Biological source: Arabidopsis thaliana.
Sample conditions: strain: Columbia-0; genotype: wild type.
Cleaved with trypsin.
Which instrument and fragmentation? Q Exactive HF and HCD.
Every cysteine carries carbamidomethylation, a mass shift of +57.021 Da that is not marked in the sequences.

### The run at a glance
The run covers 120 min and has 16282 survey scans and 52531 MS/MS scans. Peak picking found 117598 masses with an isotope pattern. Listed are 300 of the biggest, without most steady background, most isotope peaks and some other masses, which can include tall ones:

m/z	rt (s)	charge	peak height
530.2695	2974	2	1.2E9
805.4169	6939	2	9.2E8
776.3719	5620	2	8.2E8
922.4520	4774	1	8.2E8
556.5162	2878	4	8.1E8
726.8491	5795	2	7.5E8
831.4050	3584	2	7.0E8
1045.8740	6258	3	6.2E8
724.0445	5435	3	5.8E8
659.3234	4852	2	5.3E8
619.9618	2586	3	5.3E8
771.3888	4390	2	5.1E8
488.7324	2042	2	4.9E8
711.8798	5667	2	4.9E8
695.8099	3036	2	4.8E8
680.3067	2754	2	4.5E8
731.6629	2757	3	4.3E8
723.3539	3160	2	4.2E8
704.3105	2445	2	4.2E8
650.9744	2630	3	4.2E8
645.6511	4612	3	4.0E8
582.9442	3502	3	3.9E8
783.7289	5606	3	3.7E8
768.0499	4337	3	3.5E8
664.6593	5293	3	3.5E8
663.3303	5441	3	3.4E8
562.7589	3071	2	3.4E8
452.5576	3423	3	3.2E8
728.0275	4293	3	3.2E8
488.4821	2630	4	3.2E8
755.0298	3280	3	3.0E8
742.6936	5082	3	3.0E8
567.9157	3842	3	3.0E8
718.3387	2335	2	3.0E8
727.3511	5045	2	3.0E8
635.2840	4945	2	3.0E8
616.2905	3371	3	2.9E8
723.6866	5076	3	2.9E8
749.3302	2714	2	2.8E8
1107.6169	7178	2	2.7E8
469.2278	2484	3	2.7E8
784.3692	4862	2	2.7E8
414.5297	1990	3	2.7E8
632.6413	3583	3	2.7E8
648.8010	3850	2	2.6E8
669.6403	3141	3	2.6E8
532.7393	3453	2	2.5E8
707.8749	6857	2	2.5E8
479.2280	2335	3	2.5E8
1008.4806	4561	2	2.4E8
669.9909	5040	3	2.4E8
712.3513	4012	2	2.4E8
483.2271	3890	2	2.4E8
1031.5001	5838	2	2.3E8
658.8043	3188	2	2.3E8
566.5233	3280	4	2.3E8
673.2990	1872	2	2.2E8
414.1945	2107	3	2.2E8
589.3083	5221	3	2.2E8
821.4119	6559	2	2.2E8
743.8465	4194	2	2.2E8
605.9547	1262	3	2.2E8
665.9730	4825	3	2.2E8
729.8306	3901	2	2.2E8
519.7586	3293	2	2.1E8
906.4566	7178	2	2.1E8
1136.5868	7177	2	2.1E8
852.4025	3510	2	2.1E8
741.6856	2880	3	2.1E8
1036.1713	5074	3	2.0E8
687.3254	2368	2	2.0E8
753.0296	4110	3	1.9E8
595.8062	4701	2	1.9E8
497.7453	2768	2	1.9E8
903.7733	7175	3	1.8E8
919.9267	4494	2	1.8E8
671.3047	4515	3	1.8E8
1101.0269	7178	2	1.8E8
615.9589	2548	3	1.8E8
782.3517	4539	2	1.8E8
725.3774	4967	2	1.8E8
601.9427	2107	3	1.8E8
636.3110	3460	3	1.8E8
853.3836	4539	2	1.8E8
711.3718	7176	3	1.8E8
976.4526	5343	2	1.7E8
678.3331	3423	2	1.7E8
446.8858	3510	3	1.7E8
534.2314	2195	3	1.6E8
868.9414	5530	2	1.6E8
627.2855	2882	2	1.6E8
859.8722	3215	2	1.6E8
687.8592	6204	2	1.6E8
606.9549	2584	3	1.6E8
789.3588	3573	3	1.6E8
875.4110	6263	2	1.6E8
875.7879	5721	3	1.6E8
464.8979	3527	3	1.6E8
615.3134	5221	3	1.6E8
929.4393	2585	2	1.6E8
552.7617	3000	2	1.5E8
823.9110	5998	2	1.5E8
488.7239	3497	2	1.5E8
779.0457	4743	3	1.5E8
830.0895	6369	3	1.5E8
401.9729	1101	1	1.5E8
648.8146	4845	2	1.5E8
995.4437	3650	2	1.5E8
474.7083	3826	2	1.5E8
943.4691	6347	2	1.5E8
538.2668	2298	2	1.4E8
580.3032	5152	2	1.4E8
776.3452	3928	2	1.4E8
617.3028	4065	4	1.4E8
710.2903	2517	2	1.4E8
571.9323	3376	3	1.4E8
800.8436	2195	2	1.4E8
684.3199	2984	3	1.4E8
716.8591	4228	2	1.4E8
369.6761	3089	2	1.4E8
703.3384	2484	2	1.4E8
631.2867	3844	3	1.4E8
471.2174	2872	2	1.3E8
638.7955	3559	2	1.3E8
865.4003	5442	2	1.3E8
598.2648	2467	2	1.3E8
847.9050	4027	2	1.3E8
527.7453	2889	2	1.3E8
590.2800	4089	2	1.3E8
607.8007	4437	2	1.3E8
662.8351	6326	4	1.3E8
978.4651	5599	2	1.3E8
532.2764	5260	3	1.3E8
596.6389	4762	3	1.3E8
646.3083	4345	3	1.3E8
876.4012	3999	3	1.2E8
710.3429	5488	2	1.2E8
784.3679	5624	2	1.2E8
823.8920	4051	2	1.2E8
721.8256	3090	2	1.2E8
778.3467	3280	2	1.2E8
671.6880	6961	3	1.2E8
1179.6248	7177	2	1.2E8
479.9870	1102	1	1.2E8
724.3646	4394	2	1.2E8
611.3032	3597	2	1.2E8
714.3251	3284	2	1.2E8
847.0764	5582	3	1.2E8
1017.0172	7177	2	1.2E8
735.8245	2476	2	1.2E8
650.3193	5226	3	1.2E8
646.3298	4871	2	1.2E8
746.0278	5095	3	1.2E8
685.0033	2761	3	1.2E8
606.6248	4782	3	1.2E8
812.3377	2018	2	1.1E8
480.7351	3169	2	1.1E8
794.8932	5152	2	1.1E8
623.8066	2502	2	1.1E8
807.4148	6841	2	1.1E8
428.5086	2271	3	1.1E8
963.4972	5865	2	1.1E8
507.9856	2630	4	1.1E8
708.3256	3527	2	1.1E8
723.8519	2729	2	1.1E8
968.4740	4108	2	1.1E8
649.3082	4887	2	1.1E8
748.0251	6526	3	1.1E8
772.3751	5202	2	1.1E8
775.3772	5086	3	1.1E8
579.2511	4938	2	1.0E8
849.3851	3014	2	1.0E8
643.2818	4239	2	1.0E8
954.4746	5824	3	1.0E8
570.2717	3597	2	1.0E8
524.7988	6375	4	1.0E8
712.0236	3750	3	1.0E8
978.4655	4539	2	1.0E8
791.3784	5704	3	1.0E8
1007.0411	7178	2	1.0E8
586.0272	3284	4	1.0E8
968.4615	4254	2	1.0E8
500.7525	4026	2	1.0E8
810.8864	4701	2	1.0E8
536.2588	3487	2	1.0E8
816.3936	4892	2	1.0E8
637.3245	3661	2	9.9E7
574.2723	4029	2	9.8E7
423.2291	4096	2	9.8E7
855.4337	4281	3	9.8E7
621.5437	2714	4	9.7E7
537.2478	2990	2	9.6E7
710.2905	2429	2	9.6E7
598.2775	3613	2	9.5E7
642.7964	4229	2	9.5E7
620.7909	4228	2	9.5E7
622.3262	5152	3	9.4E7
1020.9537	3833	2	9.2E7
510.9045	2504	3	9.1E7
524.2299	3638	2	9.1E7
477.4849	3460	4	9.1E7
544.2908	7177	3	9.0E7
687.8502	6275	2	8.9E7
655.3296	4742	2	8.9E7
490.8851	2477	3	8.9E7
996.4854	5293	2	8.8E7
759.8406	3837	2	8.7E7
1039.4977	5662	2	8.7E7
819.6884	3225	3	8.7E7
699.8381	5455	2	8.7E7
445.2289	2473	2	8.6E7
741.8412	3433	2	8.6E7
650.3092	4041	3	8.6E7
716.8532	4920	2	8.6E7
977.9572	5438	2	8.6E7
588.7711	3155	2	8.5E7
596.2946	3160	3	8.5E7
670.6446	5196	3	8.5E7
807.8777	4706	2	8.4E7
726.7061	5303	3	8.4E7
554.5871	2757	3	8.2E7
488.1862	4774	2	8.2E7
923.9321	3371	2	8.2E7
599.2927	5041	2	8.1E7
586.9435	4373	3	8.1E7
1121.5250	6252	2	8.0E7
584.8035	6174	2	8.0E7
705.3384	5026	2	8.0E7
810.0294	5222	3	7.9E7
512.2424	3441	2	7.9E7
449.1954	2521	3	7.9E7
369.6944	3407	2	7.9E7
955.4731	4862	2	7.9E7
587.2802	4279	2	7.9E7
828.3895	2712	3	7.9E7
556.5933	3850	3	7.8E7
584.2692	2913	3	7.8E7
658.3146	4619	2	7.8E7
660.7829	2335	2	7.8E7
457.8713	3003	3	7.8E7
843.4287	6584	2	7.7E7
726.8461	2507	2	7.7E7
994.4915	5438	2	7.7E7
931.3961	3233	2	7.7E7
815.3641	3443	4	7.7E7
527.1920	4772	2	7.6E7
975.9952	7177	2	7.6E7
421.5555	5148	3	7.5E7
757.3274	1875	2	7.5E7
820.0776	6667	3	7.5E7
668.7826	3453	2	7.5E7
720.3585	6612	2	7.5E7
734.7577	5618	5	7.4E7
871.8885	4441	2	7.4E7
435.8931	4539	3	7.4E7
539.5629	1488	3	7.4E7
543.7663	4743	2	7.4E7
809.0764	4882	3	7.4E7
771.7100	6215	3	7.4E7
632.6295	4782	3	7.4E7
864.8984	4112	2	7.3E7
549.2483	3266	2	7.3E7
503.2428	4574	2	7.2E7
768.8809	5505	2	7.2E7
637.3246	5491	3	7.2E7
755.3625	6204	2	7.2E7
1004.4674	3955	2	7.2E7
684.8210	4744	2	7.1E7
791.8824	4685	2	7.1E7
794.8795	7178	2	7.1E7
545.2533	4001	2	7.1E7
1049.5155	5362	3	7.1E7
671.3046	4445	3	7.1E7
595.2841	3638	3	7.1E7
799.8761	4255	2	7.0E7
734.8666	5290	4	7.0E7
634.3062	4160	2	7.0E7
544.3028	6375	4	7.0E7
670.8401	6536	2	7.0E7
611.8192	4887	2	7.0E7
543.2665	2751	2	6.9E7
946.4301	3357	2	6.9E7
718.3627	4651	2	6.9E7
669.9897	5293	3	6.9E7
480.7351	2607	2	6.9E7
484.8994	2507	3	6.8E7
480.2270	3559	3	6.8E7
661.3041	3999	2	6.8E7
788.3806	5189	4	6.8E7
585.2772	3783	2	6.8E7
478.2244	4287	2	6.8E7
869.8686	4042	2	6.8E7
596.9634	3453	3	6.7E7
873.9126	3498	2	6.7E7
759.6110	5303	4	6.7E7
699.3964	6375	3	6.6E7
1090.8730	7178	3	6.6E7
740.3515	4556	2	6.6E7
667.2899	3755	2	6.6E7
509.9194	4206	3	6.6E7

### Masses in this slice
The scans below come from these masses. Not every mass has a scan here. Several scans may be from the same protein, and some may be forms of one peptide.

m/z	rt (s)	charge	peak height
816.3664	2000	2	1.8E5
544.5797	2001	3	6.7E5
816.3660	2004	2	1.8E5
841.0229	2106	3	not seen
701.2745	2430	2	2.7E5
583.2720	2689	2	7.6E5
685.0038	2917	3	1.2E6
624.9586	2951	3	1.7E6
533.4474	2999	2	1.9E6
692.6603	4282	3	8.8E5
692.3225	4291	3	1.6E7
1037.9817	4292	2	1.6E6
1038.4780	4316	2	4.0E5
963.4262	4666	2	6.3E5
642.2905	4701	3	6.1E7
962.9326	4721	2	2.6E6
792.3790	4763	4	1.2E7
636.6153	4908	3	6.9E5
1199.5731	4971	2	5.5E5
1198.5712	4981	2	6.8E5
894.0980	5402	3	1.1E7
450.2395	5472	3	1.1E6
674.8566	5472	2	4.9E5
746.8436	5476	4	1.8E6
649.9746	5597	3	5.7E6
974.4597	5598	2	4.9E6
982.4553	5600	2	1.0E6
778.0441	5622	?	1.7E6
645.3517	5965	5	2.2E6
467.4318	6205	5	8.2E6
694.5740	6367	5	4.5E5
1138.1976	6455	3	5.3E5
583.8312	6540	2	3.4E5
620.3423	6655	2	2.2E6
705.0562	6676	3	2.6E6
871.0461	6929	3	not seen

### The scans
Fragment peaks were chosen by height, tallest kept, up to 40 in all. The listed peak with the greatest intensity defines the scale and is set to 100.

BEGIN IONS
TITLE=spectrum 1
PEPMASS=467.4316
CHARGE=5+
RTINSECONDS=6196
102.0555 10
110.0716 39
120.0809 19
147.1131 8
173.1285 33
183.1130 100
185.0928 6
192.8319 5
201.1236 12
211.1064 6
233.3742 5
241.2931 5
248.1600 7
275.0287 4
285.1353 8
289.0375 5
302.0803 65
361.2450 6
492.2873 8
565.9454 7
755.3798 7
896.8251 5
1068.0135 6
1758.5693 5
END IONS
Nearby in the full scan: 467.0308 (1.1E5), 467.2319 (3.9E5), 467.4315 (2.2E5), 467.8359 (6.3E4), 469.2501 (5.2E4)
Fragment assignments: no assignments
Candidate: unidentified

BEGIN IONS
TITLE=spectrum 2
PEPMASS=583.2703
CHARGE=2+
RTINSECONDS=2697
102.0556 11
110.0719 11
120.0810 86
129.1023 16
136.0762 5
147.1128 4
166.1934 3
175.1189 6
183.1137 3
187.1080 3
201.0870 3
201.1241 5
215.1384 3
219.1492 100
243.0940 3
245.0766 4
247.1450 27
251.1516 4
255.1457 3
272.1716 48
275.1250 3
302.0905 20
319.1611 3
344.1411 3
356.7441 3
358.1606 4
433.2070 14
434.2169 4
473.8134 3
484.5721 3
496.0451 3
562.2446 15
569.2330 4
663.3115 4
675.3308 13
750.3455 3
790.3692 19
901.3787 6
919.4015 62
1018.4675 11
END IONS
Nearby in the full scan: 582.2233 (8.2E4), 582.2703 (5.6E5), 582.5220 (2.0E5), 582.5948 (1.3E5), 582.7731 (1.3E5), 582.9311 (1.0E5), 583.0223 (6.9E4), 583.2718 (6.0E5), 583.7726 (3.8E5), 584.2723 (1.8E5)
Fragment assignments: y1 +K 147.1128 | y3 +GD 319.1611 | y4 +N 433.2070 | y5 +E 562.2446 | y6 +I 675.3308 | y8 +ED 919.4015 | y9 +V 1018.4675 | b2 +FV 247.1450 | y1-18 129.1023 | a2 219.1492 | ED internal 245.0766 | EDI internal 358.1606 | immonium E 102.0556 | immonium F 120.0810
Candidate: FVEDIENGDK 99%
Protein: Probable receptor-like protein kinase At3g17420 (At3g17420, Q9LRP3)

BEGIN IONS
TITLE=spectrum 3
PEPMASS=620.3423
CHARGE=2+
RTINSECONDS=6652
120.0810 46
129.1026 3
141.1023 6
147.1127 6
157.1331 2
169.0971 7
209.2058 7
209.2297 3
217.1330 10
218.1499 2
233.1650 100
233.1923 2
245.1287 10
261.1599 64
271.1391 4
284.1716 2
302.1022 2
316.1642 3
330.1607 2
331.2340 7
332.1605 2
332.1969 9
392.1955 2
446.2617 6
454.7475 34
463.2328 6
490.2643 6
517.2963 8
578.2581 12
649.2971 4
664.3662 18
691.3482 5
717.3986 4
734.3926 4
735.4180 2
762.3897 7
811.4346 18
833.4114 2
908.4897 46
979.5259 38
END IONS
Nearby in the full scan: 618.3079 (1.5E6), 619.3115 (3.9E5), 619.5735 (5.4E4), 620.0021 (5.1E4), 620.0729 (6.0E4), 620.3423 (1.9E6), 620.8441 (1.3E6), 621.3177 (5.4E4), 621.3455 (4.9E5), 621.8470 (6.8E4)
Fragment assignments: y1 +K 147.1127 | y2 +A 218.1499 | y3 +L 331.2340 | y4 +D 446.2617 | y5 +A 517.2963 | y6 +F 664.3662 | y7 +F 811.4346 | y8 +P 908.4897 | y8^2+ 454.7475 | y9 +A 979.5259 | y9^2+ 490.2643 | b2 +FI 261.1599 | b3 +A 332.1969 | y1-18 129.1026 | a2 233.1650 | AP-28 internal 141.1023 | AP internal 169.0971 | PF-28 internal 217.1330 | PF internal 245.1287 | APF internal 316.1642 | PFF internal 392.1955 | APFF internal 463.2328 | PFFAD internal 578.2581 | PFFADL internal 691.3482 | immonium F 120.0810
Candidate: FIAPFFADLAK 99%
Protein: Thioredoxin H1 (TRX1, P29448)

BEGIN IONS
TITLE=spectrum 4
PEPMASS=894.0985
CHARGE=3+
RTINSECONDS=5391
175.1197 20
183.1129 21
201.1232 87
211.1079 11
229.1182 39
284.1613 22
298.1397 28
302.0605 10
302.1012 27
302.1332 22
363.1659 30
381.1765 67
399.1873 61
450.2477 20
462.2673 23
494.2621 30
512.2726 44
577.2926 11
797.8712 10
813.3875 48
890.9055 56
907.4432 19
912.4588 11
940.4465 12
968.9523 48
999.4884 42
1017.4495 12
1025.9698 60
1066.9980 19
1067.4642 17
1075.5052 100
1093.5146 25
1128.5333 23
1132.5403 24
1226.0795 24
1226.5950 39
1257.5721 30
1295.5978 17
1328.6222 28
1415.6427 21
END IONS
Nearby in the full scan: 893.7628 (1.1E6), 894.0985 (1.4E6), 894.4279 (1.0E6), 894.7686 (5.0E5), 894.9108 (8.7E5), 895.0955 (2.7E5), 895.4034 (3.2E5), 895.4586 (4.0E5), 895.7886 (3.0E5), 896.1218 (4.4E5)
Fragment assignments: y1 +R 175.1197 | y4 +TVS 462.2673 | y5 +D 577.2926 | y8 +SKD 907.4432 | y9 +W 1093.5146 | y11 +SD 1295.5978 | y14^2+ +LAD 797.8712 | y16^2+ +GE 890.9055 | y17^2+ +V 940.4465 | y18^2+ +G 968.9523 | y19^2+ +N 1025.9698 | y20^2+ +V 1075.5052 | y23^2+ +STI 1226.0795 | b2 +EV 229.1182 | y19-17^2+ 1017.4495 | y20-17^2+ 1066.9980 | b2-18 211.1079 | b3-18 298.1397 | b4-18 399.1873 | b5-18 512.2726 | a2 201.1232
Candidate: EVSTIVNGVGELADSDWSKDDTVSR at M+1 99%
Protein: Protein MAEA homolog (MAEA, Q9M2V9)

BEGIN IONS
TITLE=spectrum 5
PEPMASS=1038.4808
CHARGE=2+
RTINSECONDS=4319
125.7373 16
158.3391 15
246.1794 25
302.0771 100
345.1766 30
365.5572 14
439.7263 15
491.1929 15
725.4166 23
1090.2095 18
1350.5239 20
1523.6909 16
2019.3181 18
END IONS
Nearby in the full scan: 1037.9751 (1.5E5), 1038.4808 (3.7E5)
Fragment assignments: y2 +VK 246.1794 | y7 725.4166 | b12 1350.5239
Candidate: AYCLAFDDEHGAPPVADVK at M+1 60%
Protein: Anthranilate phosphoribosyltransferase (At1g70570, F4I5H7), if the peptide is right

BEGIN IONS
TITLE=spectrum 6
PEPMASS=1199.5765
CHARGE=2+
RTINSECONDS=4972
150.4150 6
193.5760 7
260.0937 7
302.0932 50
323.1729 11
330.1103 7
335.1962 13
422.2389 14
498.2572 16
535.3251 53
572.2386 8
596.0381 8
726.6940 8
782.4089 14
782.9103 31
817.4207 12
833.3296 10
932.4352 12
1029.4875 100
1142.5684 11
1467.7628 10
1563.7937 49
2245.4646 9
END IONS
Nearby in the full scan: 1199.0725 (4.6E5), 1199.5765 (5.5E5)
Fragment assignments: y3 +STK 335.1962 | y4 +Y 498.2572 | y7 +GYV 817.4207 | y8 +N(deam) 932.4352 | y9 +P 1029.4875 | y10 +L 1142.5684 | y14 1563.7937 | y14^2+ 782.4089 | b7 833.3296 | b5-18 572.2386 | PPQ internal 323.1729 | PPQV internal 422.2389 | PPQVL internal 535.3251 | y14^2+ isotope 782.9103
Candidate: ELMDTENPPQVLPN(deam)GYVYSTK at M+2 85%
Protein: Protein MAEA homolog (MAEA, Q9M2V9)

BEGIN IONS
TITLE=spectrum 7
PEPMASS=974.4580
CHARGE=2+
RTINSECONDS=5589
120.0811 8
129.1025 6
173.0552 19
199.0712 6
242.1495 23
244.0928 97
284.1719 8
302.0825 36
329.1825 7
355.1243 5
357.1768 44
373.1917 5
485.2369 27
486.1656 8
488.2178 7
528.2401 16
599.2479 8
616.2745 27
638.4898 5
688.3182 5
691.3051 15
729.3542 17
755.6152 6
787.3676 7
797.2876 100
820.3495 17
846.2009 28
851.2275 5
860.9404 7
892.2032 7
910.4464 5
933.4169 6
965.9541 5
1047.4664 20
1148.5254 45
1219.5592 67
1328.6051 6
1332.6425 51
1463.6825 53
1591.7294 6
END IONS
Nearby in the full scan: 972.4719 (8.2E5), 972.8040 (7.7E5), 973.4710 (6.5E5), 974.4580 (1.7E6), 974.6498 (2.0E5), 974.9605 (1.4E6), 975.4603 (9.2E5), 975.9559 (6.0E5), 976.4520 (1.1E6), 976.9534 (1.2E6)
Fragment assignments: y2 +HK 284.1719 | y4 +DE 528.2401 | y5 +Y 691.3051 | y6 +E 820.3495 | y8 +NI 1047.4664 | y9 +T 1148.5254 | y10 +A 1219.5592 | y11 +L 1332.6425 | y12 +M 1463.6825 | y13 +Q 1591.7294 | b2 +DG 173.0552 | b3 +A 244.0928 | b4 +L 357.1768 | b5 +Q 485.2369 | b6 +M 616.2745 | b7 +L 729.3542 | y1-18 129.1025 | y13-18^2+ 787.3676 | b6-17 599.2479 | a4 329.1825 | prec-17^2+ 965.9541 | LQ internal 242.1495 | LQM internal 373.1917
Candidate: DGALQMLATNIEYDEHK 99%
Protein: Putative elongation factor TypA-like SVR3, chloroplastic (SVR3, F4K410)

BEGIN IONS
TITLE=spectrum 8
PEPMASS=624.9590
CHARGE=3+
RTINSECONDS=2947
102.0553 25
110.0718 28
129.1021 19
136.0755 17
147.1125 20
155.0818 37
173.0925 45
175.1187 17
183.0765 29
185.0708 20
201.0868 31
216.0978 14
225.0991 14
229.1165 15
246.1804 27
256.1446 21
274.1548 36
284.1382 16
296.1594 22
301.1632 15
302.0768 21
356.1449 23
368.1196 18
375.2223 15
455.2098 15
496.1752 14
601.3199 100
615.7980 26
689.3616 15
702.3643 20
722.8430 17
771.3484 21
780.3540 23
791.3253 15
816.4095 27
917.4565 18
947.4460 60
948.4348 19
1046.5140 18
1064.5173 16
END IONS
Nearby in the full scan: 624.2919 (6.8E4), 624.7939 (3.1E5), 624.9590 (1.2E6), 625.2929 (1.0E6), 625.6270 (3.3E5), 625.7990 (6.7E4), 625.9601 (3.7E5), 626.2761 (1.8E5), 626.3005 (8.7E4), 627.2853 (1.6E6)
Fragment assignments: y1 +K 147.1125 | y2 +V 246.1804 | y3 +E 375.2223 | y5 +PE 601.3199 | y5^2+ 301.1632 | y6 +T 702.3643 | y7 +N 816.4095 | y8 +T 917.4565 | y9 +F 1064.5173 | y12^2+ +N(deam)HQ 722.8430 | y13^2+ +D 780.3540 | b2 +EA 201.0868 | y1-18 129.1021 | y9-18 1046.5140 | y13-18^2+ 771.3484 | b2-18 183.0765 | b3-18 296.1594 | b7-18 791.3253 | a1 102.0553 | a2 173.0925 | TN internal 216.0978 | LD internal 229.1165 | PEE internal 356.1449 | DN(deam)H internal 368.1196 | PEEV internal 455.2098 | DN(deam)HQ internal 496.1752 | immonium H 110.0718
Candidate: EALDN(deam)HQFTNTPEEVK 85% / EALDNHQ(deam)FTNTPEEVK 10%
Protein: Patellin-3 (PATL3, Q56Z59)

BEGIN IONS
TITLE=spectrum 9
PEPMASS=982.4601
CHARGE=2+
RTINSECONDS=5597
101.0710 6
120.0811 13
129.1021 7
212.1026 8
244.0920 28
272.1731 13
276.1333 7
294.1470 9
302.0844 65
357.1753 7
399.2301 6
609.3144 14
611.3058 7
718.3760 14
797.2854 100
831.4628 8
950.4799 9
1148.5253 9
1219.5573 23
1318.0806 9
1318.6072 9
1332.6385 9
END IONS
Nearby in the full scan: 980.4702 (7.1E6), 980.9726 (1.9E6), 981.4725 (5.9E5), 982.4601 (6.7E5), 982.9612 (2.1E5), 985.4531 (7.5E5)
Relative to scan 7, the neutral mass is about 16.00 Da heavier. The peaks in common include scan 7's b3, b4, y9, y10 and y11.
Fragment assignments: y9 1148.5253 | y10 +A 1219.5573 | y11 +L 1332.6385 | b3 +DGA 244.0920 | b4 +L 357.1753 | y1-18 129.1021 | immonium Q 101.0710
Candidate: DGALQM(ox)LATNIEYDEHK 90%
Protein: Putative elongation factor TypA-like SVR3, chloroplastic (SVR3, F4K410)

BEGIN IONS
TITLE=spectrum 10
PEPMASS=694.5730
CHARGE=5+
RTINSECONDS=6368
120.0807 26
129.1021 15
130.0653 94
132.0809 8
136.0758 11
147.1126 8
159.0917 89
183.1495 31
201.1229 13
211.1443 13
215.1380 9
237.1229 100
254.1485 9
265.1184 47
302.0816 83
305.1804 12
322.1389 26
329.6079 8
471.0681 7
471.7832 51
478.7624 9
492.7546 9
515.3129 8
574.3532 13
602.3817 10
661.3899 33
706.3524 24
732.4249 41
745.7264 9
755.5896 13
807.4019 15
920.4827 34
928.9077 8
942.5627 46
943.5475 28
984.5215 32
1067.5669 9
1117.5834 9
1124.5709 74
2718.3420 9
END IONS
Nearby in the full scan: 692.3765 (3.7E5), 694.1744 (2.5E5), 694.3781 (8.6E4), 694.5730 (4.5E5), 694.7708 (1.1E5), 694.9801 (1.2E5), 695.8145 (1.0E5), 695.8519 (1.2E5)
Fragment assignments: y1 +K 147.1126 | y3 +TG 305.1804 | y6 +GVL 574.3532 | y7 +S 661.3899 | y8 +A 732.4249 | y10 +PL 942.5627 | y10^2+ 471.7832 | b8 984.5215 | b8^2+ 492.7546 | y1-18 129.1021 | y4-17^2+ 201.1229 | b6-18 706.3524 | b19-17^2+ 1067.5669 | b20-18^2+ 1117.5834 | b24-17 2718.3420 | immonium F 120.0807 | immonium Y 136.0758 | immonium W 159.0917
Candidate: HKVETEFLPLYTNHGIGLTTWSPLASGVLTGK at M+2 50% / HKVETEFLPLYTN(deam)HGIGLTTWSPLASGVLTGK at M+1 10%
Protein: Probable voltage-gated potassium channel subunit beta (KAB1, O23016), if the peptide is right

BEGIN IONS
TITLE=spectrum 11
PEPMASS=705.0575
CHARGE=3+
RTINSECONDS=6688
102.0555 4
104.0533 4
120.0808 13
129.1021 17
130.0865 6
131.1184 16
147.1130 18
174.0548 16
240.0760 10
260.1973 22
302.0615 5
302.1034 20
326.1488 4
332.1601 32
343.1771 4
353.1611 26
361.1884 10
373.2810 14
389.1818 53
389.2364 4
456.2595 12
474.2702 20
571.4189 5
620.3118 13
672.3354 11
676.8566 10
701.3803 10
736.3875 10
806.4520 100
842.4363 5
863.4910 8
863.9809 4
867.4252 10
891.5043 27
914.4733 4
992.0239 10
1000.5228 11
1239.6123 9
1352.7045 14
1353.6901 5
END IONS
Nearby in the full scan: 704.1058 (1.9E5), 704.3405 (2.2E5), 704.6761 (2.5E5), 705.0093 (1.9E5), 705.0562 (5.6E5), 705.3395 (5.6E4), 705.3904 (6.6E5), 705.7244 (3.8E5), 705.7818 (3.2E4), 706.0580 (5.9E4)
Fragment assignments: y1 +K 147.1130 | y2 +L 260.1973 | y3 +L 373.2810 | y5 +VV 571.4189 | y12^2+ 701.3803 | y14^2+ +PL 806.4520 | y16^2+ +GI 891.5043 | b2 +IW(diox) 332.1601 | b3 +G 389.1818 | y1-18 129.1021 | y1-17 130.0865 | y17-17^2+ 992.0239 | a3 361.1884 | immonium E 102.0555
Candidate: IW(diox)GIPLLEDDRSDVVLLK 90%
Protein: Patellin-3 (PATL3, Q56Z59)

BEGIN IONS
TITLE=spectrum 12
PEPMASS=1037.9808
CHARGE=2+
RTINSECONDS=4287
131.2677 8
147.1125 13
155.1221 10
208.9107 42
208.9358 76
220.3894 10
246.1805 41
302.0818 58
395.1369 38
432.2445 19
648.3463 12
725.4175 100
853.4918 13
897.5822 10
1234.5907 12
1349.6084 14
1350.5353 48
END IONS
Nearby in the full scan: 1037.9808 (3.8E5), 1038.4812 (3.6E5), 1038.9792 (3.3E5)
Fragment assignments: y1 +K 147.1125 | y2 +V 246.1805 | y4 +AD 432.2445 | y7 +PPV 725.4175 | b3 +AYC 395.1369 | b12 1350.5353
Candidate: AYCLAFDDEHGAPPVADVK 90%
Protein: Anthranilate phosphoribosyltransferase (At1g70570, F4I5H7)

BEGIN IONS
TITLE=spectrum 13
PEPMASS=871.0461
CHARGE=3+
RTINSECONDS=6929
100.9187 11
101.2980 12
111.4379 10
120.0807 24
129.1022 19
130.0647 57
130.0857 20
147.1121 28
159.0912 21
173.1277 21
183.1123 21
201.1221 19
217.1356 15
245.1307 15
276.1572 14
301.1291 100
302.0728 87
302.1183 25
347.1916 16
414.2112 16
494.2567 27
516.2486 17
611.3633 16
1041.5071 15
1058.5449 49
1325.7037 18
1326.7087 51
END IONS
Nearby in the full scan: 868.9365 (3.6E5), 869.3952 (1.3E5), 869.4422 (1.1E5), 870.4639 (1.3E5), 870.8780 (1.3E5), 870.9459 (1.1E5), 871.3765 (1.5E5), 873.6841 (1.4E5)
Fragment assignments: no assignments
Candidate: unidentified

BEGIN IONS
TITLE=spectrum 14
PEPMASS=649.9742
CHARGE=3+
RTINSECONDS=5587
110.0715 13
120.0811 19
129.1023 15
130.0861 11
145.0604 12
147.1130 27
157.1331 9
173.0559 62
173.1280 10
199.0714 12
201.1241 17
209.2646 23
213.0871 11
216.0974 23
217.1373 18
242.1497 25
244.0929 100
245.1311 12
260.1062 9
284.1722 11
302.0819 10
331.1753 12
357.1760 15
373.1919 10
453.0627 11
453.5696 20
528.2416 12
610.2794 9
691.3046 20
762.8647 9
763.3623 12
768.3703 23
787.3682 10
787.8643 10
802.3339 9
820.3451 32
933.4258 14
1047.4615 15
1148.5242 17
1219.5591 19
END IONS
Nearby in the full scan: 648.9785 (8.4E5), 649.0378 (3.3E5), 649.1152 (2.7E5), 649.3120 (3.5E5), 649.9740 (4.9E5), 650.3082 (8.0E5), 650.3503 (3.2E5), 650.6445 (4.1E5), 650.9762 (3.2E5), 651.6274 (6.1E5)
Same neutral mass as scan 7, in a different charge state and at about the same time. Shared peaks include that scan's b3, b4, y2, y4, y5, y6, y9 and y10.
Fragment assignments: y1 +K 147.1130 | y2 +H 284.1722 | y4 +DE 528.2416 | y5 +Y 691.3046 | y6 +E 820.3451 | y7 +I 933.4258 | y9 +TN 1148.5242 | y10 +A 1219.5591 | y10^2+ 610.2794 | b2 +DG 173.0559 | b3 +A 244.0929 | b4 +L 357.1760 | y1-18 129.1023 | y1-17 130.0861 | y6-18 802.3339 | y13-18^2+ 787.3682 | y13-17^2+ 787.8643 | a2 145.0604 | a3 216.0974 | ML-28 internal 217.1373 | LQ internal 242.1497 | ML internal 245.1311 | QM internal 260.1062 | LQM internal 373.1919 | immonium H 110.0715
Candidate: DGALQMLATNIEYDEHK 99%
Protein: Putative elongation factor TypA-like SVR3, chloroplastic (SVR3, F4K410)

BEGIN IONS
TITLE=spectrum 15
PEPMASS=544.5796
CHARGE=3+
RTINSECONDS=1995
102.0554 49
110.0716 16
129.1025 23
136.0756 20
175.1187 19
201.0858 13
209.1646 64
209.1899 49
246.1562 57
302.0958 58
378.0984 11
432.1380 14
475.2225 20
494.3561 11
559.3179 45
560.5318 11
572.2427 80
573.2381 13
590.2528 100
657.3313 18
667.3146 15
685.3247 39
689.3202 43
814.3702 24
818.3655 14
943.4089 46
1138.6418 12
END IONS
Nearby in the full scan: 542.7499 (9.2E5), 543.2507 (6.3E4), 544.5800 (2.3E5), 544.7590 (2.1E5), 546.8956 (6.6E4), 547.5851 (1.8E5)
Fragment assignments: y1 +R 175.1187 | y2 +A 246.1562 | y4 +ND 475.2225 | y5 +N(deam) 590.2528 | y6 +V 689.3202 | y7 +E 818.3655 | b5 572.2427 | b6 +I 685.3247 | b7 +E 814.3702 | b8 +E 943.4089 | b6-18 667.3146 | a6 657.3313 | immonium E 102.0554
Candidate: DRDANIEEVN(deam)NDAR 90% / DRDANIEEVNN(deam)DAR 5%
Protein: Varicose-related protein (VCR, Q9LTT9)

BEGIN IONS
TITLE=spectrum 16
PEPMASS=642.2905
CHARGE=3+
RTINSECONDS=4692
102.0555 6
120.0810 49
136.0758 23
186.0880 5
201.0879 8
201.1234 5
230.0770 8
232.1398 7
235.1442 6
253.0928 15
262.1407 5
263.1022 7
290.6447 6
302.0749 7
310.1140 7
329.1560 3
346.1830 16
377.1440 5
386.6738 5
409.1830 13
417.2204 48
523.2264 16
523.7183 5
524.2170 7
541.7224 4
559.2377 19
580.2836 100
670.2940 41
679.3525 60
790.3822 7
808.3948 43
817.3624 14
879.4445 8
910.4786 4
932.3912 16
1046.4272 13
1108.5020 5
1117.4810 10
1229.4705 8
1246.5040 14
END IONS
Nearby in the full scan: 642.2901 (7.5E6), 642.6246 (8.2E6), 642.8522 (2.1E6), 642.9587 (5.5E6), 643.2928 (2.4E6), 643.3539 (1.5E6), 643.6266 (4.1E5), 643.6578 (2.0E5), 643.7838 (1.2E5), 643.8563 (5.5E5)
Fragment assignments: y2 +GR 232.1398 | y3 +N 346.1830 | y4 +A 417.2204 | y5 +Y 580.2836 | y5^2+ 290.6447 | y6 +V 679.3525 | y7 +E 808.3948 | y10 +DNA 1108.5020 | b2 +DH 253.0928 | b3 +G 310.1140 | b4 +V 409.1830 | b5 +N 523.2264 | b6 +F 670.2940 | b7 +F 817.3624 | b8 +D 932.3912 | b9 +N 1046.4272 | b9^2+ 523.7183 | b10^2+ +A 559.2377 | b11 +E 1246.5040 | y3-17 329.1560 | y7-18 790.3822 | NA internal 186.0880 | AE internal 201.0879 | DN internal 230.0770 | FD internal 263.1022 | FDN internal 377.1440 | NFFD internal 524.2170 | immonium E 102.0555 | immonium F 120.0810 | immonium Y 136.0758
Candidate: DHGVNFFDNAEVYANGR 99%
Protein: Probable voltage-gated potassium channel subunit beta (KAB1, O23016)

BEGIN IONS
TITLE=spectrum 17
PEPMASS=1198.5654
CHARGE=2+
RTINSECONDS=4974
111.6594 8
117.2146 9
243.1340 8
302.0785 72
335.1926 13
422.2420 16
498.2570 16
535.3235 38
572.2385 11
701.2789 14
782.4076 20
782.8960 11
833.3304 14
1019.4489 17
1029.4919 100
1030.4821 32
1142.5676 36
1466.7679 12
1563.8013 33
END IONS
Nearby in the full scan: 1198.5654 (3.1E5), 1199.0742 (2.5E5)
Fragment assignments: y3 +STK 335.1926 | y4 +Y 498.2570 | y9 1029.4919 | y10 +L 1142.5676 | y13 +PQV 1466.7679 | y14 +P 1563.8013 | y14^2+ 782.4076 | b2 +EL 243.1340 | b7 833.3304 | b5-18 572.2385 | b6-18 701.2789 | PPQV internal 422.2420 | PPQVL internal 535.3235
Candidate: ELMDTENPPQVLPN(deam)GYVYSTK 80%
Protein: Protein MAEA homolog (MAEA, Q9M2V9), if the peptide is right

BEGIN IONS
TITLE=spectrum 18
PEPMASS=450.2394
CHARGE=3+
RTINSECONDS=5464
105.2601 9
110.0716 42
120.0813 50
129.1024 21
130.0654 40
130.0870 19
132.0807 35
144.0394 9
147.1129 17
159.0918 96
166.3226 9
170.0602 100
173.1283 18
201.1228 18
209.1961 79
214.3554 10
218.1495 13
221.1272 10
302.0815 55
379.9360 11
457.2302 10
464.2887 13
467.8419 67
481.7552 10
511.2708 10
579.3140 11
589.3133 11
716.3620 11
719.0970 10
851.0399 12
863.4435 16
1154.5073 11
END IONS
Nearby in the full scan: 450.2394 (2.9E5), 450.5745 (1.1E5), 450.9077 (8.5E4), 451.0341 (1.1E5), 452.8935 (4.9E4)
Fragment assignments: y1 +K 147.1129 | y2 +A 218.1495 | y4 +FV 464.2887 | y5 +D 579.3140 | y6 +H 716.3620 | y7 +F 863.4435 | y8^2+ +V 481.7552 | y1-18 129.1024 | y1-17 130.0870 | y2-17 201.1228 | immonium H 110.0716 | immonium F 120.0813 | immonium W 159.0918
Candidate: WSLVFHDFVAK 99%
Protein: Serine/threonine-protein kinase 1 (SIK1, O24527)

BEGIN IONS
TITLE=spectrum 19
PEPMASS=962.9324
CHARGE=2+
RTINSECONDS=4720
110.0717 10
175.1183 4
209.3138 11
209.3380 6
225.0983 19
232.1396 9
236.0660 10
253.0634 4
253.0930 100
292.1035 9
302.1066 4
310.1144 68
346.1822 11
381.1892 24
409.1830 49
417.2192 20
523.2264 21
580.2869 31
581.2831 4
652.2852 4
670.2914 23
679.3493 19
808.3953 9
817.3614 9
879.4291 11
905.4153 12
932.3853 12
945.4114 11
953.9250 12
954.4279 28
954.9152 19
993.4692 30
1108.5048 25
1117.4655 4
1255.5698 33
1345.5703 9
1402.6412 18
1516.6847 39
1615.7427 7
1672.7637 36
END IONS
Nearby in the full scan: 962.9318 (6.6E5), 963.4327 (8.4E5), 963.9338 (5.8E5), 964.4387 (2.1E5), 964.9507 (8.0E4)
The same neutral mass as scan 16, at another charge and at about the same time. Shared peaks include scan 16's b8, y2, y3, y4, y5, y6, y7 and y10.
Fragment assignments: y1 +R 175.1183 | y2 +G 232.1396 | y3 +N 346.1822 | y4 +A 417.2192 | y5 +Y 580.2869 | y6 +V 679.3493 | y7 +E 808.3953 | y8 +A 879.4291 | y9 +N 993.4692 | y10 +D 1108.5048 | y11 +F 1255.5698 | y12 +F 1402.6412 | y13 +N 1516.6847 | y14 +V 1615.7427 | y15 +G 1672.7637 | y16^2+ +H 905.4153 | b2 +DH 253.0930 | b3 +G 310.1144 | b4 +V 409.1830 | b5 +N 523.2264 | b6 +F 670.2914 | b7 +F 817.3614 | b8 +D 932.3853 | b10 +NA 1117.4655 | b12 +EV 1345.5703 | b3-18 292.1035 | b6-18 652.2852 | a2 225.0983 | a4 381.1892 | prec-18^2+ 953.9250 | immonium H 110.0717
Candidate: DHGVNFFDNAEVYANGR 99%
Protein: Probable voltage-gated potassium channel subunit beta (KAB1, O23016)

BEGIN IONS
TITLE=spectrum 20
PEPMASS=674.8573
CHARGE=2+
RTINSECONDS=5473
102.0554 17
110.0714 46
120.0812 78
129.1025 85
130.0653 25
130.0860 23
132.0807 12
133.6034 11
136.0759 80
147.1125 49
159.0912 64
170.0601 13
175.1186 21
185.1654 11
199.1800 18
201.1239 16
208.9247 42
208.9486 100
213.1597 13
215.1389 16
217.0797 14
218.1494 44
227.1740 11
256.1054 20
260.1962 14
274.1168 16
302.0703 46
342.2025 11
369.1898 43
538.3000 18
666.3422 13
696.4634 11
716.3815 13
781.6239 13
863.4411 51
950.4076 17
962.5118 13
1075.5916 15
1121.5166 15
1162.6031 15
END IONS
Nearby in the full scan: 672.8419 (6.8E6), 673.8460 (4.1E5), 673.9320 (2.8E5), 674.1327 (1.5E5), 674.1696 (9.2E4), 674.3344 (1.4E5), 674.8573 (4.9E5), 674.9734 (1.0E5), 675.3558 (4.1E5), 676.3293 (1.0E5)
The same neutral mass as scan 18, in a different charge state and at about the same time. Shared peaks include that scan's y1, y2 and y7.
Fragment assignments: y1 +K 147.1125 | y2 +A 218.1494 | y7 863.4411 | y8 +V 962.5118 | y9 +L 1075.5916 | y9^2+ 538.3000 | b2 +WS 274.1168 | y1-18 129.1025 | y1-17 130.0860 | y2-17 201.1239 | b2-18 256.1054 | b3-18 369.1898 | prec-17^2+ 666.3422 | LV-28 internal 185.1654 | LV internal 213.1597 | immonium H 110.0714 | immonium F 120.0812 | immonium W 159.0912
Candidate: WSLVFHDFVAK 99%
Protein: Serine/threonine-protein kinase 1 (SIK1, O24527)

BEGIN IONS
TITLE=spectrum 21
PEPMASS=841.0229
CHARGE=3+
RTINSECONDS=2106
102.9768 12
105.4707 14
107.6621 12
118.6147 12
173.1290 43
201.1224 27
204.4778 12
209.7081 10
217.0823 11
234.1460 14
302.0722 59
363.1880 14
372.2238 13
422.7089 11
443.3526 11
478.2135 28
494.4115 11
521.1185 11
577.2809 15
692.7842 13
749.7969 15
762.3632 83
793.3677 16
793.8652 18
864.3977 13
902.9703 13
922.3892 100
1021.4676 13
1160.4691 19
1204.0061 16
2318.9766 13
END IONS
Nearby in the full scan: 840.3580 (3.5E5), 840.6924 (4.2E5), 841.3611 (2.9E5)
Fragment assignments: y2 +SK 234.1460 | y3 +E 363.1880 | y4 +D 478.2135 | y5 +V 577.2809 | y7 +GQ 762.3632 | y8 +C 922.3892 | y9 +V 1021.4676 | y22^2+ 1160.4691 | y23^2+ +S 1204.0061 | b2 +IS 201.1224 | b14^2+ 692.7842 | a2 173.1290 | SE internal 217.0823
Candidate: ISEGNAESHESGGEN(deam)VCGQVDESK at M+1 50% / ISEGNAESHESGGENVCGQVDESK at M+2 30% / ISEGN(deam)AESHESGGENVCGQVDESK at M+1 5%
Protein: Uncharacterized protein (AXX17_At3g29080, A0A178VIC6)

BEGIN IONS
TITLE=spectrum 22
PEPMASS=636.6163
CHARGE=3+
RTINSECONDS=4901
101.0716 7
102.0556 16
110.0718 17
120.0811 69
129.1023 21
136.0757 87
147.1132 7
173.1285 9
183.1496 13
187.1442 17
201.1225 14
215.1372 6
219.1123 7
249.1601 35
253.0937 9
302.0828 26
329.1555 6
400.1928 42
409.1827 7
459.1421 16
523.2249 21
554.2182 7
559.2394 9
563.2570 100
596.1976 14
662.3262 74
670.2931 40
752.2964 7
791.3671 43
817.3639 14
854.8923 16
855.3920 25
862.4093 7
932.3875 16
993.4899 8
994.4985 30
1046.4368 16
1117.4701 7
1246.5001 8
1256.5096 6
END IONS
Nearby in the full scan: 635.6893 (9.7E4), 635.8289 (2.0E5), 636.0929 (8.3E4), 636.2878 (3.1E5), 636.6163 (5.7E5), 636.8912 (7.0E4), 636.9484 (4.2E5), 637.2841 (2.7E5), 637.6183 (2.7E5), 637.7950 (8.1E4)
Against scan 16, the neutral mass is about 17.02 Da lighter. Shared peaks include that scan's b4, b5, b6, b7, b8, b9, b10^2+ and b11. Moved by the same mass: scan 16's y3 to 329.1555, y4 to 400.1928, y5 to 563.2570, y6 to 662.3262, y7 to 791.3671.
Fragment assignments: y3 +N(-nh3)GR 329.1555 | y4 +A 400.1928 | y5 +Y 563.2570 | y6 +V 662.3262 | y7 +E 791.3671 | y8 +A 862.4093 | b2 +DH 253.0937 | b4 +GV 409.1827 | b5 +N 523.2249 | b6 +F 670.2931 | b7 +F 817.3639 | b8 +D 932.3875 | b9 +N 1046.4368 | b10 +A 1117.4701 | b10^2+ 559.2394 | b11 +E 1246.5001 | immonium E 102.0556 | immonium H 110.0718 | immonium F 120.0811 | immonium Y 136.0757
Candidate: DHGVNFFDNAEVYAN(-nh3)GR 70%
Protein: Probable voltage-gated potassium channel subunit beta (KAB1, O23016), if the peptide is right

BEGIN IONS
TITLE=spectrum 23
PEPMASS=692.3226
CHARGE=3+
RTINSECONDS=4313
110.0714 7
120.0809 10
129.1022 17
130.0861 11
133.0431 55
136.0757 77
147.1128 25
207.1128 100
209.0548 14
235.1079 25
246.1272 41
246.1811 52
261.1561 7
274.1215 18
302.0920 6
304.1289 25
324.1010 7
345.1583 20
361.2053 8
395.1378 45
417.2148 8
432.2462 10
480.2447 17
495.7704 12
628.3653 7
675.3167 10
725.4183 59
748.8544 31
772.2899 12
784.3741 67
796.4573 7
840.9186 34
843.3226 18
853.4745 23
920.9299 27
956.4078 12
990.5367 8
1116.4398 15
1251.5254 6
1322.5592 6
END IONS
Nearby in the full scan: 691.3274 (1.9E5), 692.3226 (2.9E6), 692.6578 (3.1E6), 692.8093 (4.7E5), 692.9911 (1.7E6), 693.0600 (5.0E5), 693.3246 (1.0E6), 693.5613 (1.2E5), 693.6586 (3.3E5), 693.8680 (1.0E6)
Same neutral mass as scan 12, at another charge and at about the same time. Recurring here: that scan's b3, y1, y2, y4 and y7.
Fragment assignments: y1 +K 147.1128 | y2 +V 246.1811 | y3 +D 361.2053 | y4 +A 432.2462 | y6 +PV 628.3653 | y7 +P 725.4183 | y8 +A 796.4573 | y9 +G 853.4745 | y10 +H 990.5367 | y10^2+ 495.7704 | y13^2+ +DDE 675.3167 | y14^2+ +F 748.8544 | y15^2+ +A 784.3741 | y16^2+ +L 840.9186 | y17^2+ +C 920.9299 | b2 +AY 235.1079 | b3 +C 395.1378 | y1-18 129.1022 | y1-17 130.0861 | a2 207.1128 | CL-28 internal 246.1272 | CL internal 274.1215 | YC internal 324.1010 | CLA internal 345.1583 | PPVAD internal 480.2447 | immonium H 110.0714 | immonium F 120.0809 | immonium C(cam) 133.0431 | immonium Y 136.0757
Candidate: AYCLAFDDEHGAPPVADVK 99%
Protein: Anthranilate phosphoribosyltransferase (At1g70570, F4I5H7)

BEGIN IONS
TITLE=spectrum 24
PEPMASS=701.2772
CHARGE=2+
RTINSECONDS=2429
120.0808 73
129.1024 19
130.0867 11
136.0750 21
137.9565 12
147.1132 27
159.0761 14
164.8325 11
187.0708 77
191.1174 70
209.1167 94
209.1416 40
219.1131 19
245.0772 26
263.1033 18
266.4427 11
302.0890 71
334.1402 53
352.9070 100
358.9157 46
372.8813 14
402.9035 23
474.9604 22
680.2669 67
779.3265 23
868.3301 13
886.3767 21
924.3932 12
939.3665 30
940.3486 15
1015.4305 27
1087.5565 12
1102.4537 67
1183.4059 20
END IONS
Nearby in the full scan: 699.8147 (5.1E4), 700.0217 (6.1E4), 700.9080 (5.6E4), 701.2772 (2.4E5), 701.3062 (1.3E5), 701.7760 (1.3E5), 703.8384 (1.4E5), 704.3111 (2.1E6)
Fragment assignments: y5 680.2669 | y7 +CV 939.3665 | b2 +AF 219.1131 | b3 +D 334.1402 | a2 191.1174 | immonium F 120.0808
Candidate: AFDECVDDM(ox)QR 99%
Protein: Protein phosphatase inhibitor 2 (I-2, Q9LTK0)

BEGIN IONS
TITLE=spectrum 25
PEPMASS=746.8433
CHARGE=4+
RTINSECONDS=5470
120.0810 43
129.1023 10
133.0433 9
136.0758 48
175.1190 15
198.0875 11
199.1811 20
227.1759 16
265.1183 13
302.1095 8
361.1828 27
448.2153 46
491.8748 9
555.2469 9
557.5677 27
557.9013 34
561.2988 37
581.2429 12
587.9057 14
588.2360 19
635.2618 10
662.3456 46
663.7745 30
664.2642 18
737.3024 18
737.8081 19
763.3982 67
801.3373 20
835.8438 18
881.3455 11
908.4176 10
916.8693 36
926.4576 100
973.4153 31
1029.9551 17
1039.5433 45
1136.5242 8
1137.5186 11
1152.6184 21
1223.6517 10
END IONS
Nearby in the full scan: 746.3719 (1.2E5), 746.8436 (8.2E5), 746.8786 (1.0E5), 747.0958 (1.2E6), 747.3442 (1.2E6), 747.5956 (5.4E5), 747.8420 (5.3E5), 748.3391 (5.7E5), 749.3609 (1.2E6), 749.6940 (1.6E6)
Fragment assignments: y1 +R 175.1190 | y3 +GE 361.1828 | y4 +S 448.2153 | y5 +I 561.2988 | y6 +T 662.3456 | y7 +T 763.3982 | y8 +Y 926.4576 | y9 +L 1039.5433 | y10 +L 1152.6184 | b10^2+ 555.2469 | b11^2+ +C 635.2618 | b12^2+ +G 663.7745 | b13^2+ +F 737.3024 | b13^3+ 491.8748 | b14^2+ +Q 801.3373 | b15^2+ +C 881.3455 | b15^3+ 587.9057 | b16^2+ +A 916.8693 | b17^2+ +L 973.4153 | b18^2+ +L 1029.9551 | LL-28 internal 199.1811 | LL internal 227.1759 | YT internal 265.1183 | immonium F 120.0810 | immonium C(cam) 133.0433 | immonium Y 136.0758 | b15^3+ isotope 588.2360 | b13^2+ isotope 737.8081
Candidate: HDDKLQDGAECGFQCALLYTTISGER 99%
Protein: Protein transport protein SEC24 B (SEC24B, Q9M291)

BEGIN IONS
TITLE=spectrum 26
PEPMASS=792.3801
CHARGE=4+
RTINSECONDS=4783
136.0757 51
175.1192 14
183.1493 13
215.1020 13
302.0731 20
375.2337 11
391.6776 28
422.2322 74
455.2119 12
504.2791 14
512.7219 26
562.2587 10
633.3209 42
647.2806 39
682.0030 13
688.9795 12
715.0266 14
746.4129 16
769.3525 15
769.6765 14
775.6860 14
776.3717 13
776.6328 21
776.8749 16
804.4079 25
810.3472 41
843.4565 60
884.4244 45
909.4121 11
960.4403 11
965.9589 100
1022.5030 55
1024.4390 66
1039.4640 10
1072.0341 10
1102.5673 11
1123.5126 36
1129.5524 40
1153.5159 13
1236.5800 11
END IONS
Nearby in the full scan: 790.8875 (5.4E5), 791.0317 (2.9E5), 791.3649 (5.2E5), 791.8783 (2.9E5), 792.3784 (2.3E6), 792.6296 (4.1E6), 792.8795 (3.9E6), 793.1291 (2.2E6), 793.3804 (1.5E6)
Fragment assignments: y1 +R 175.1192 | y3 +TV 375.2337 | y4 +E 504.2791 | y5 +E 633.3209 | y6 +I 746.4129 | y7 +P 843.4565 | y7^2+ 422.2322 | y10 +AST 1102.5673 | y14^2+ 804.4079 | y15^2+ +C 884.4244 | y16^2+ +Y 965.9589 | y17^2+ +L 1022.5030 | y17^3+ 682.0030 | y18^2+ +V 1072.0341 | y18^3+ 715.0266 | y19^2+ +D 1129.5524 | b5 647.2806 | b6 +Y 810.3472 | b7 +V 909.4121 | b7^2+ 455.2119 | b8 +D 1024.4390 | b8^2+ 512.7219 | b9 +V 1123.5126 | b9^2+ 562.2587 | b10 +L 1236.5800 | b16^3+ 688.9795 | b8-64 960.4403 | b19-18^2+ 1153.5159 | VD internal 215.1020 | immonium Y 136.0757
Candidate: RLDM(ox)DYVDVLYCHRPDASTPIEETVR 99%
Protein: Probable voltage-gated potassium channel subunit beta (KAB1, O23016)

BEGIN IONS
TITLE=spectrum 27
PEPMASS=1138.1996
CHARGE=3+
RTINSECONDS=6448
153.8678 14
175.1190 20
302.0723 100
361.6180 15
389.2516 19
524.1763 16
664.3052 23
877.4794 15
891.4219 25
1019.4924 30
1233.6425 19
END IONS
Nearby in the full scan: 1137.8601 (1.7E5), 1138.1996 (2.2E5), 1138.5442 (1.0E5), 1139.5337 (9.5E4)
Fragment assignments: y1 +R 175.1190 | y3 +TL 389.2516 | y5 +CD 664.3052 | y7 +NL 891.4219 | y8 +Q 1019.4924 | y10 +TI 1233.6425 | b4 524.1763
Candidate: ACYEEMPLQELQATQEQQTIQNLCDTLR at M+2 85%
Protein: Serine/threonine-protein kinase 1 (SIK1, O24527)

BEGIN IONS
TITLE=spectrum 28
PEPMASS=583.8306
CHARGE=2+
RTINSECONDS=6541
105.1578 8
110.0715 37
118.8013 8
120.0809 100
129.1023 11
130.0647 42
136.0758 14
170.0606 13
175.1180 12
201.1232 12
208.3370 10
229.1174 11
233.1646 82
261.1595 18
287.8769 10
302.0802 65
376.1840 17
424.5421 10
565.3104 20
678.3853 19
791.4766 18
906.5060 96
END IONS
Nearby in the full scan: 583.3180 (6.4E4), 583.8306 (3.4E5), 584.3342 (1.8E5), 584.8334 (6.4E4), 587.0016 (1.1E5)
Fragment assignments: y1 +R 175.1180 | y4 +NLY 565.3104 | y5 +L 678.3853 | y6 +I 791.4766 | y7 +D 906.5060 | b2 +FL 261.1595 | b3 +D 376.1840 | a2 233.1646 | LD-28 internal 201.1232 | LD internal 229.1174 | immonium F 120.0809 | immonium Y 136.0758
Candidate: FLDILNLYR 99%
Protein: Paired amphipathic helix protein Sin3-like 6 (SNL6, Q9XIK6)

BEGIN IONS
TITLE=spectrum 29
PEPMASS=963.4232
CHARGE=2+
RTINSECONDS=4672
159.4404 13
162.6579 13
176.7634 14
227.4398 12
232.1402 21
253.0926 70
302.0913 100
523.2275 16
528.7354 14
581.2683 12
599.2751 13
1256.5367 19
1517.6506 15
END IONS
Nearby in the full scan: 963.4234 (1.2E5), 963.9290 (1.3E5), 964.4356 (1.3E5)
Relative to scan 19, the neutral mass is about 0.98 Da heavier. The peaks in common include scan 19's b2, b5 and y2. Shifted by that mass: that scan's y5 to 581.2683, y11 to 1256.5367, y13 to 1517.6506.
Fragment assignments: y2 +GR 232.1402 | y5 +YAN(deam) 581.2683 | y11 1256.5367 | y13 +NF 1517.6506 | b2 +DH 253.0926 | b5 +GVN 523.2275
Candidate: DHGVNFFDNAEVYAN(deam)GR 85%
Protein: Probable voltage-gated potassium channel subunit beta (KAB1, O23016)

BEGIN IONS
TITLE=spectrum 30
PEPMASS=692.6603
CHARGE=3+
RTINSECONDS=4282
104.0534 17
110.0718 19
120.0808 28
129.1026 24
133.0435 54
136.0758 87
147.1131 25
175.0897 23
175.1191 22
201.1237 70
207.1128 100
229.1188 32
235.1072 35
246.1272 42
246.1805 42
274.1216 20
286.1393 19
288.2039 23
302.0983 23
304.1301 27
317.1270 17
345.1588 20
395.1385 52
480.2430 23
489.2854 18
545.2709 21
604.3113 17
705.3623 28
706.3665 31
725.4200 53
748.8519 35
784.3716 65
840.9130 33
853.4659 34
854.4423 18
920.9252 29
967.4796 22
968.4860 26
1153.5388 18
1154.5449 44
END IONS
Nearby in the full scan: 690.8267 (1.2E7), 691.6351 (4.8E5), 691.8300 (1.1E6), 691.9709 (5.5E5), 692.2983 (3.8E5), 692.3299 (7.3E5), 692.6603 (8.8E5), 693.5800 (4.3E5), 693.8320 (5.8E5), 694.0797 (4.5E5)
Fragment assignments: y1 +K 147.1131 | y2 +V 246.1805 | y7 725.4200 | y9 +GA 853.4659 | y14^2+ 748.8519 | y15^2+ +A 784.3716 | y16^2+ +L 840.9130 | y17^2+ +C 920.9252 | b2 +AY 235.1072 | b3 +C 395.1385 | y1-18 129.1026 | a2 207.1128 | CL-28 internal 246.1272 | CL internal 274.1216 | VAD internal 286.1393 | CLA internal 345.1588 | PPVAD internal 480.2430 | immonium H 110.0718 | immonium F 120.0808 | immonium C(cam) 133.0435 | immonium Y 136.0758
Candidate: AYCLAFDDEHGAPPVADVK at M+1 90%
Protein: Anthranilate phosphoribosyltransferase (At1g70570, F4I5H7)

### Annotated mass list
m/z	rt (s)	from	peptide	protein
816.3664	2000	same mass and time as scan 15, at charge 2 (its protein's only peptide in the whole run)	DRDANIEEVN(deam)NDAR (site uncertain)	VCR (rests on one peptide)
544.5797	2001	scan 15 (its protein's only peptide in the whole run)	DRDANIEEVN(deam)NDAR (site uncertain)	VCR (rests on one peptide)
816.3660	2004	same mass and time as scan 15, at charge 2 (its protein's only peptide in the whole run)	DRDANIEEVN(deam)NDAR (site uncertain)	VCR (rests on one peptide)
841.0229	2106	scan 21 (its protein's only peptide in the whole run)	ISEGNAESHESGGEN(deam)VCGQVDESK at M+1 (uncertain)	Uncharacterized protein (A0A178VIC6) (rests on one peptide)
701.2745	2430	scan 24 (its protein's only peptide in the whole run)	AFDECVDDM(ox)QR	I-2 (rests on one peptide)
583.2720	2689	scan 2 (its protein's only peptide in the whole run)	FVEDIENGDK	At3g17420 (rests on one peptide)
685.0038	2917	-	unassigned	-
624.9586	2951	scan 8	EALDN(deam)HQFTNTPEEVK (site uncertain)	PATL3
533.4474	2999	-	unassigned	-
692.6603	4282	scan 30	AYCLAFDDEHGAPPVADVK at M+1	Anthranilate phosphoribosyltransferase (F4I5H7)
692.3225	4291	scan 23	AYCLAFDDEHGAPPVADVK	Anthranilate phosphoribosyltransferase (F4I5H7)
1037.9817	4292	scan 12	AYCLAFDDEHGAPPVADVK	Anthranilate phosphoribosyltransferase (F4I5H7)
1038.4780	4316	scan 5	AYCLAFDDEHGAPPVADVK at M+1 (uncertain)	Anthranilate phosphoribosyltransferase (F4I5H7), if the peptide is right
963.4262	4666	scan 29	DHGVNFFDNAEVYAN(deam)GR	KAB1
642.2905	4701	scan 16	DHGVNFFDNAEVYANGR	KAB1
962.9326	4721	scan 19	DHGVNFFDNAEVYANGR	KAB1
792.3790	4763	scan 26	RLDM(ox)DYVDVLYCHRPDASTPIEETVR	KAB1
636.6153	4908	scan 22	DHGVNFFDNAEVYAN(-nh3)GR (uncertain)	KAB1, if the peptide is right
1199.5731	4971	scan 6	ELMDTENPPQVLPN(deam)GYVYSTK at M+2	MAEA
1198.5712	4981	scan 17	ELMDTENPPQVLPN(deam)GYVYSTK (uncertain)	MAEA, if the peptide is right
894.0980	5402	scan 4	EVSTIVNGVGELADSDWSKDDTVSR at M+1	MAEA
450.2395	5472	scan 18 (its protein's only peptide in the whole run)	WSLVFHDFVAK	SIK1 (rests on one peptide)
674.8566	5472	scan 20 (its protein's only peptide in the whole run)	WSLVFHDFVAK	SIK1 (rests on one peptide)
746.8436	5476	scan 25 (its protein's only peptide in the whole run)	HDDKLQDGAECGFQCALLYTTISGER	SEC24B (rests on one peptide)
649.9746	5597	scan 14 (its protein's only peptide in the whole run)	DGALQMLATNIEYDEHK	SVR3 (rests on one peptide)
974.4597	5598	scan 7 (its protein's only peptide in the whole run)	DGALQMLATNIEYDEHK	SVR3 (rests on one peptide)
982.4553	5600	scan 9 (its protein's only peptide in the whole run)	DGALQM(ox)LATNIEYDEHK	SVR3 (rests on one peptide)
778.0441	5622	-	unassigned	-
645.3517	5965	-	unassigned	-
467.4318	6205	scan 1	unassigned	-
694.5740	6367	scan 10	HKVETEFLPLYTNHGIGLTTWSPLASGVLTGK at M+2 (uncertain)	KAB1, if the peptide is right
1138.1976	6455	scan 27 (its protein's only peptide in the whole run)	ACYEEMPLQELQATQEQQTIQNLCDTLR at M+2	SIK1 (rests on one peptide)
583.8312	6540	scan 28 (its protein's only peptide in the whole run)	FLDILNLYR	SNL6 (rests on one peptide)
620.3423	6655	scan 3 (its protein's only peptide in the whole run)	FIAPFFADLAK	TRX1 (rests on one peptide)
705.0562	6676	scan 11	IW(diox)GIPLLEDDRSDVVLLK	PATL3
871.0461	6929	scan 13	unassigned	-

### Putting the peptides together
- Scans 4 and 6: 2 peptides of Protein MAEA homolog (MAEA, Q9M2V9). These scans cover residues 69-93 and 365-385 of its 418 residues. Scan 17 may belong here too.
- Scans 8 and 11: 2 peptides of Patellin-3 (PATL3, Q56Z59). These scans cover residues 136-169 of its 490 residues.
- Scans 16, 19, 26 and 29: 2 peptides of Probable voltage-gated potassium channel subunit beta (KAB1, O23016). These scans cover residues 42-58 and 110-135 of its 328 residues. Scans 10 and 22 may belong here too.
- Scans 18, 20 and 27: 2 peptides of Serine/threonine-protein kinase 1 (SIK1, O24527). These scans cover residues 472-482 and 804-831 of its 836 residues.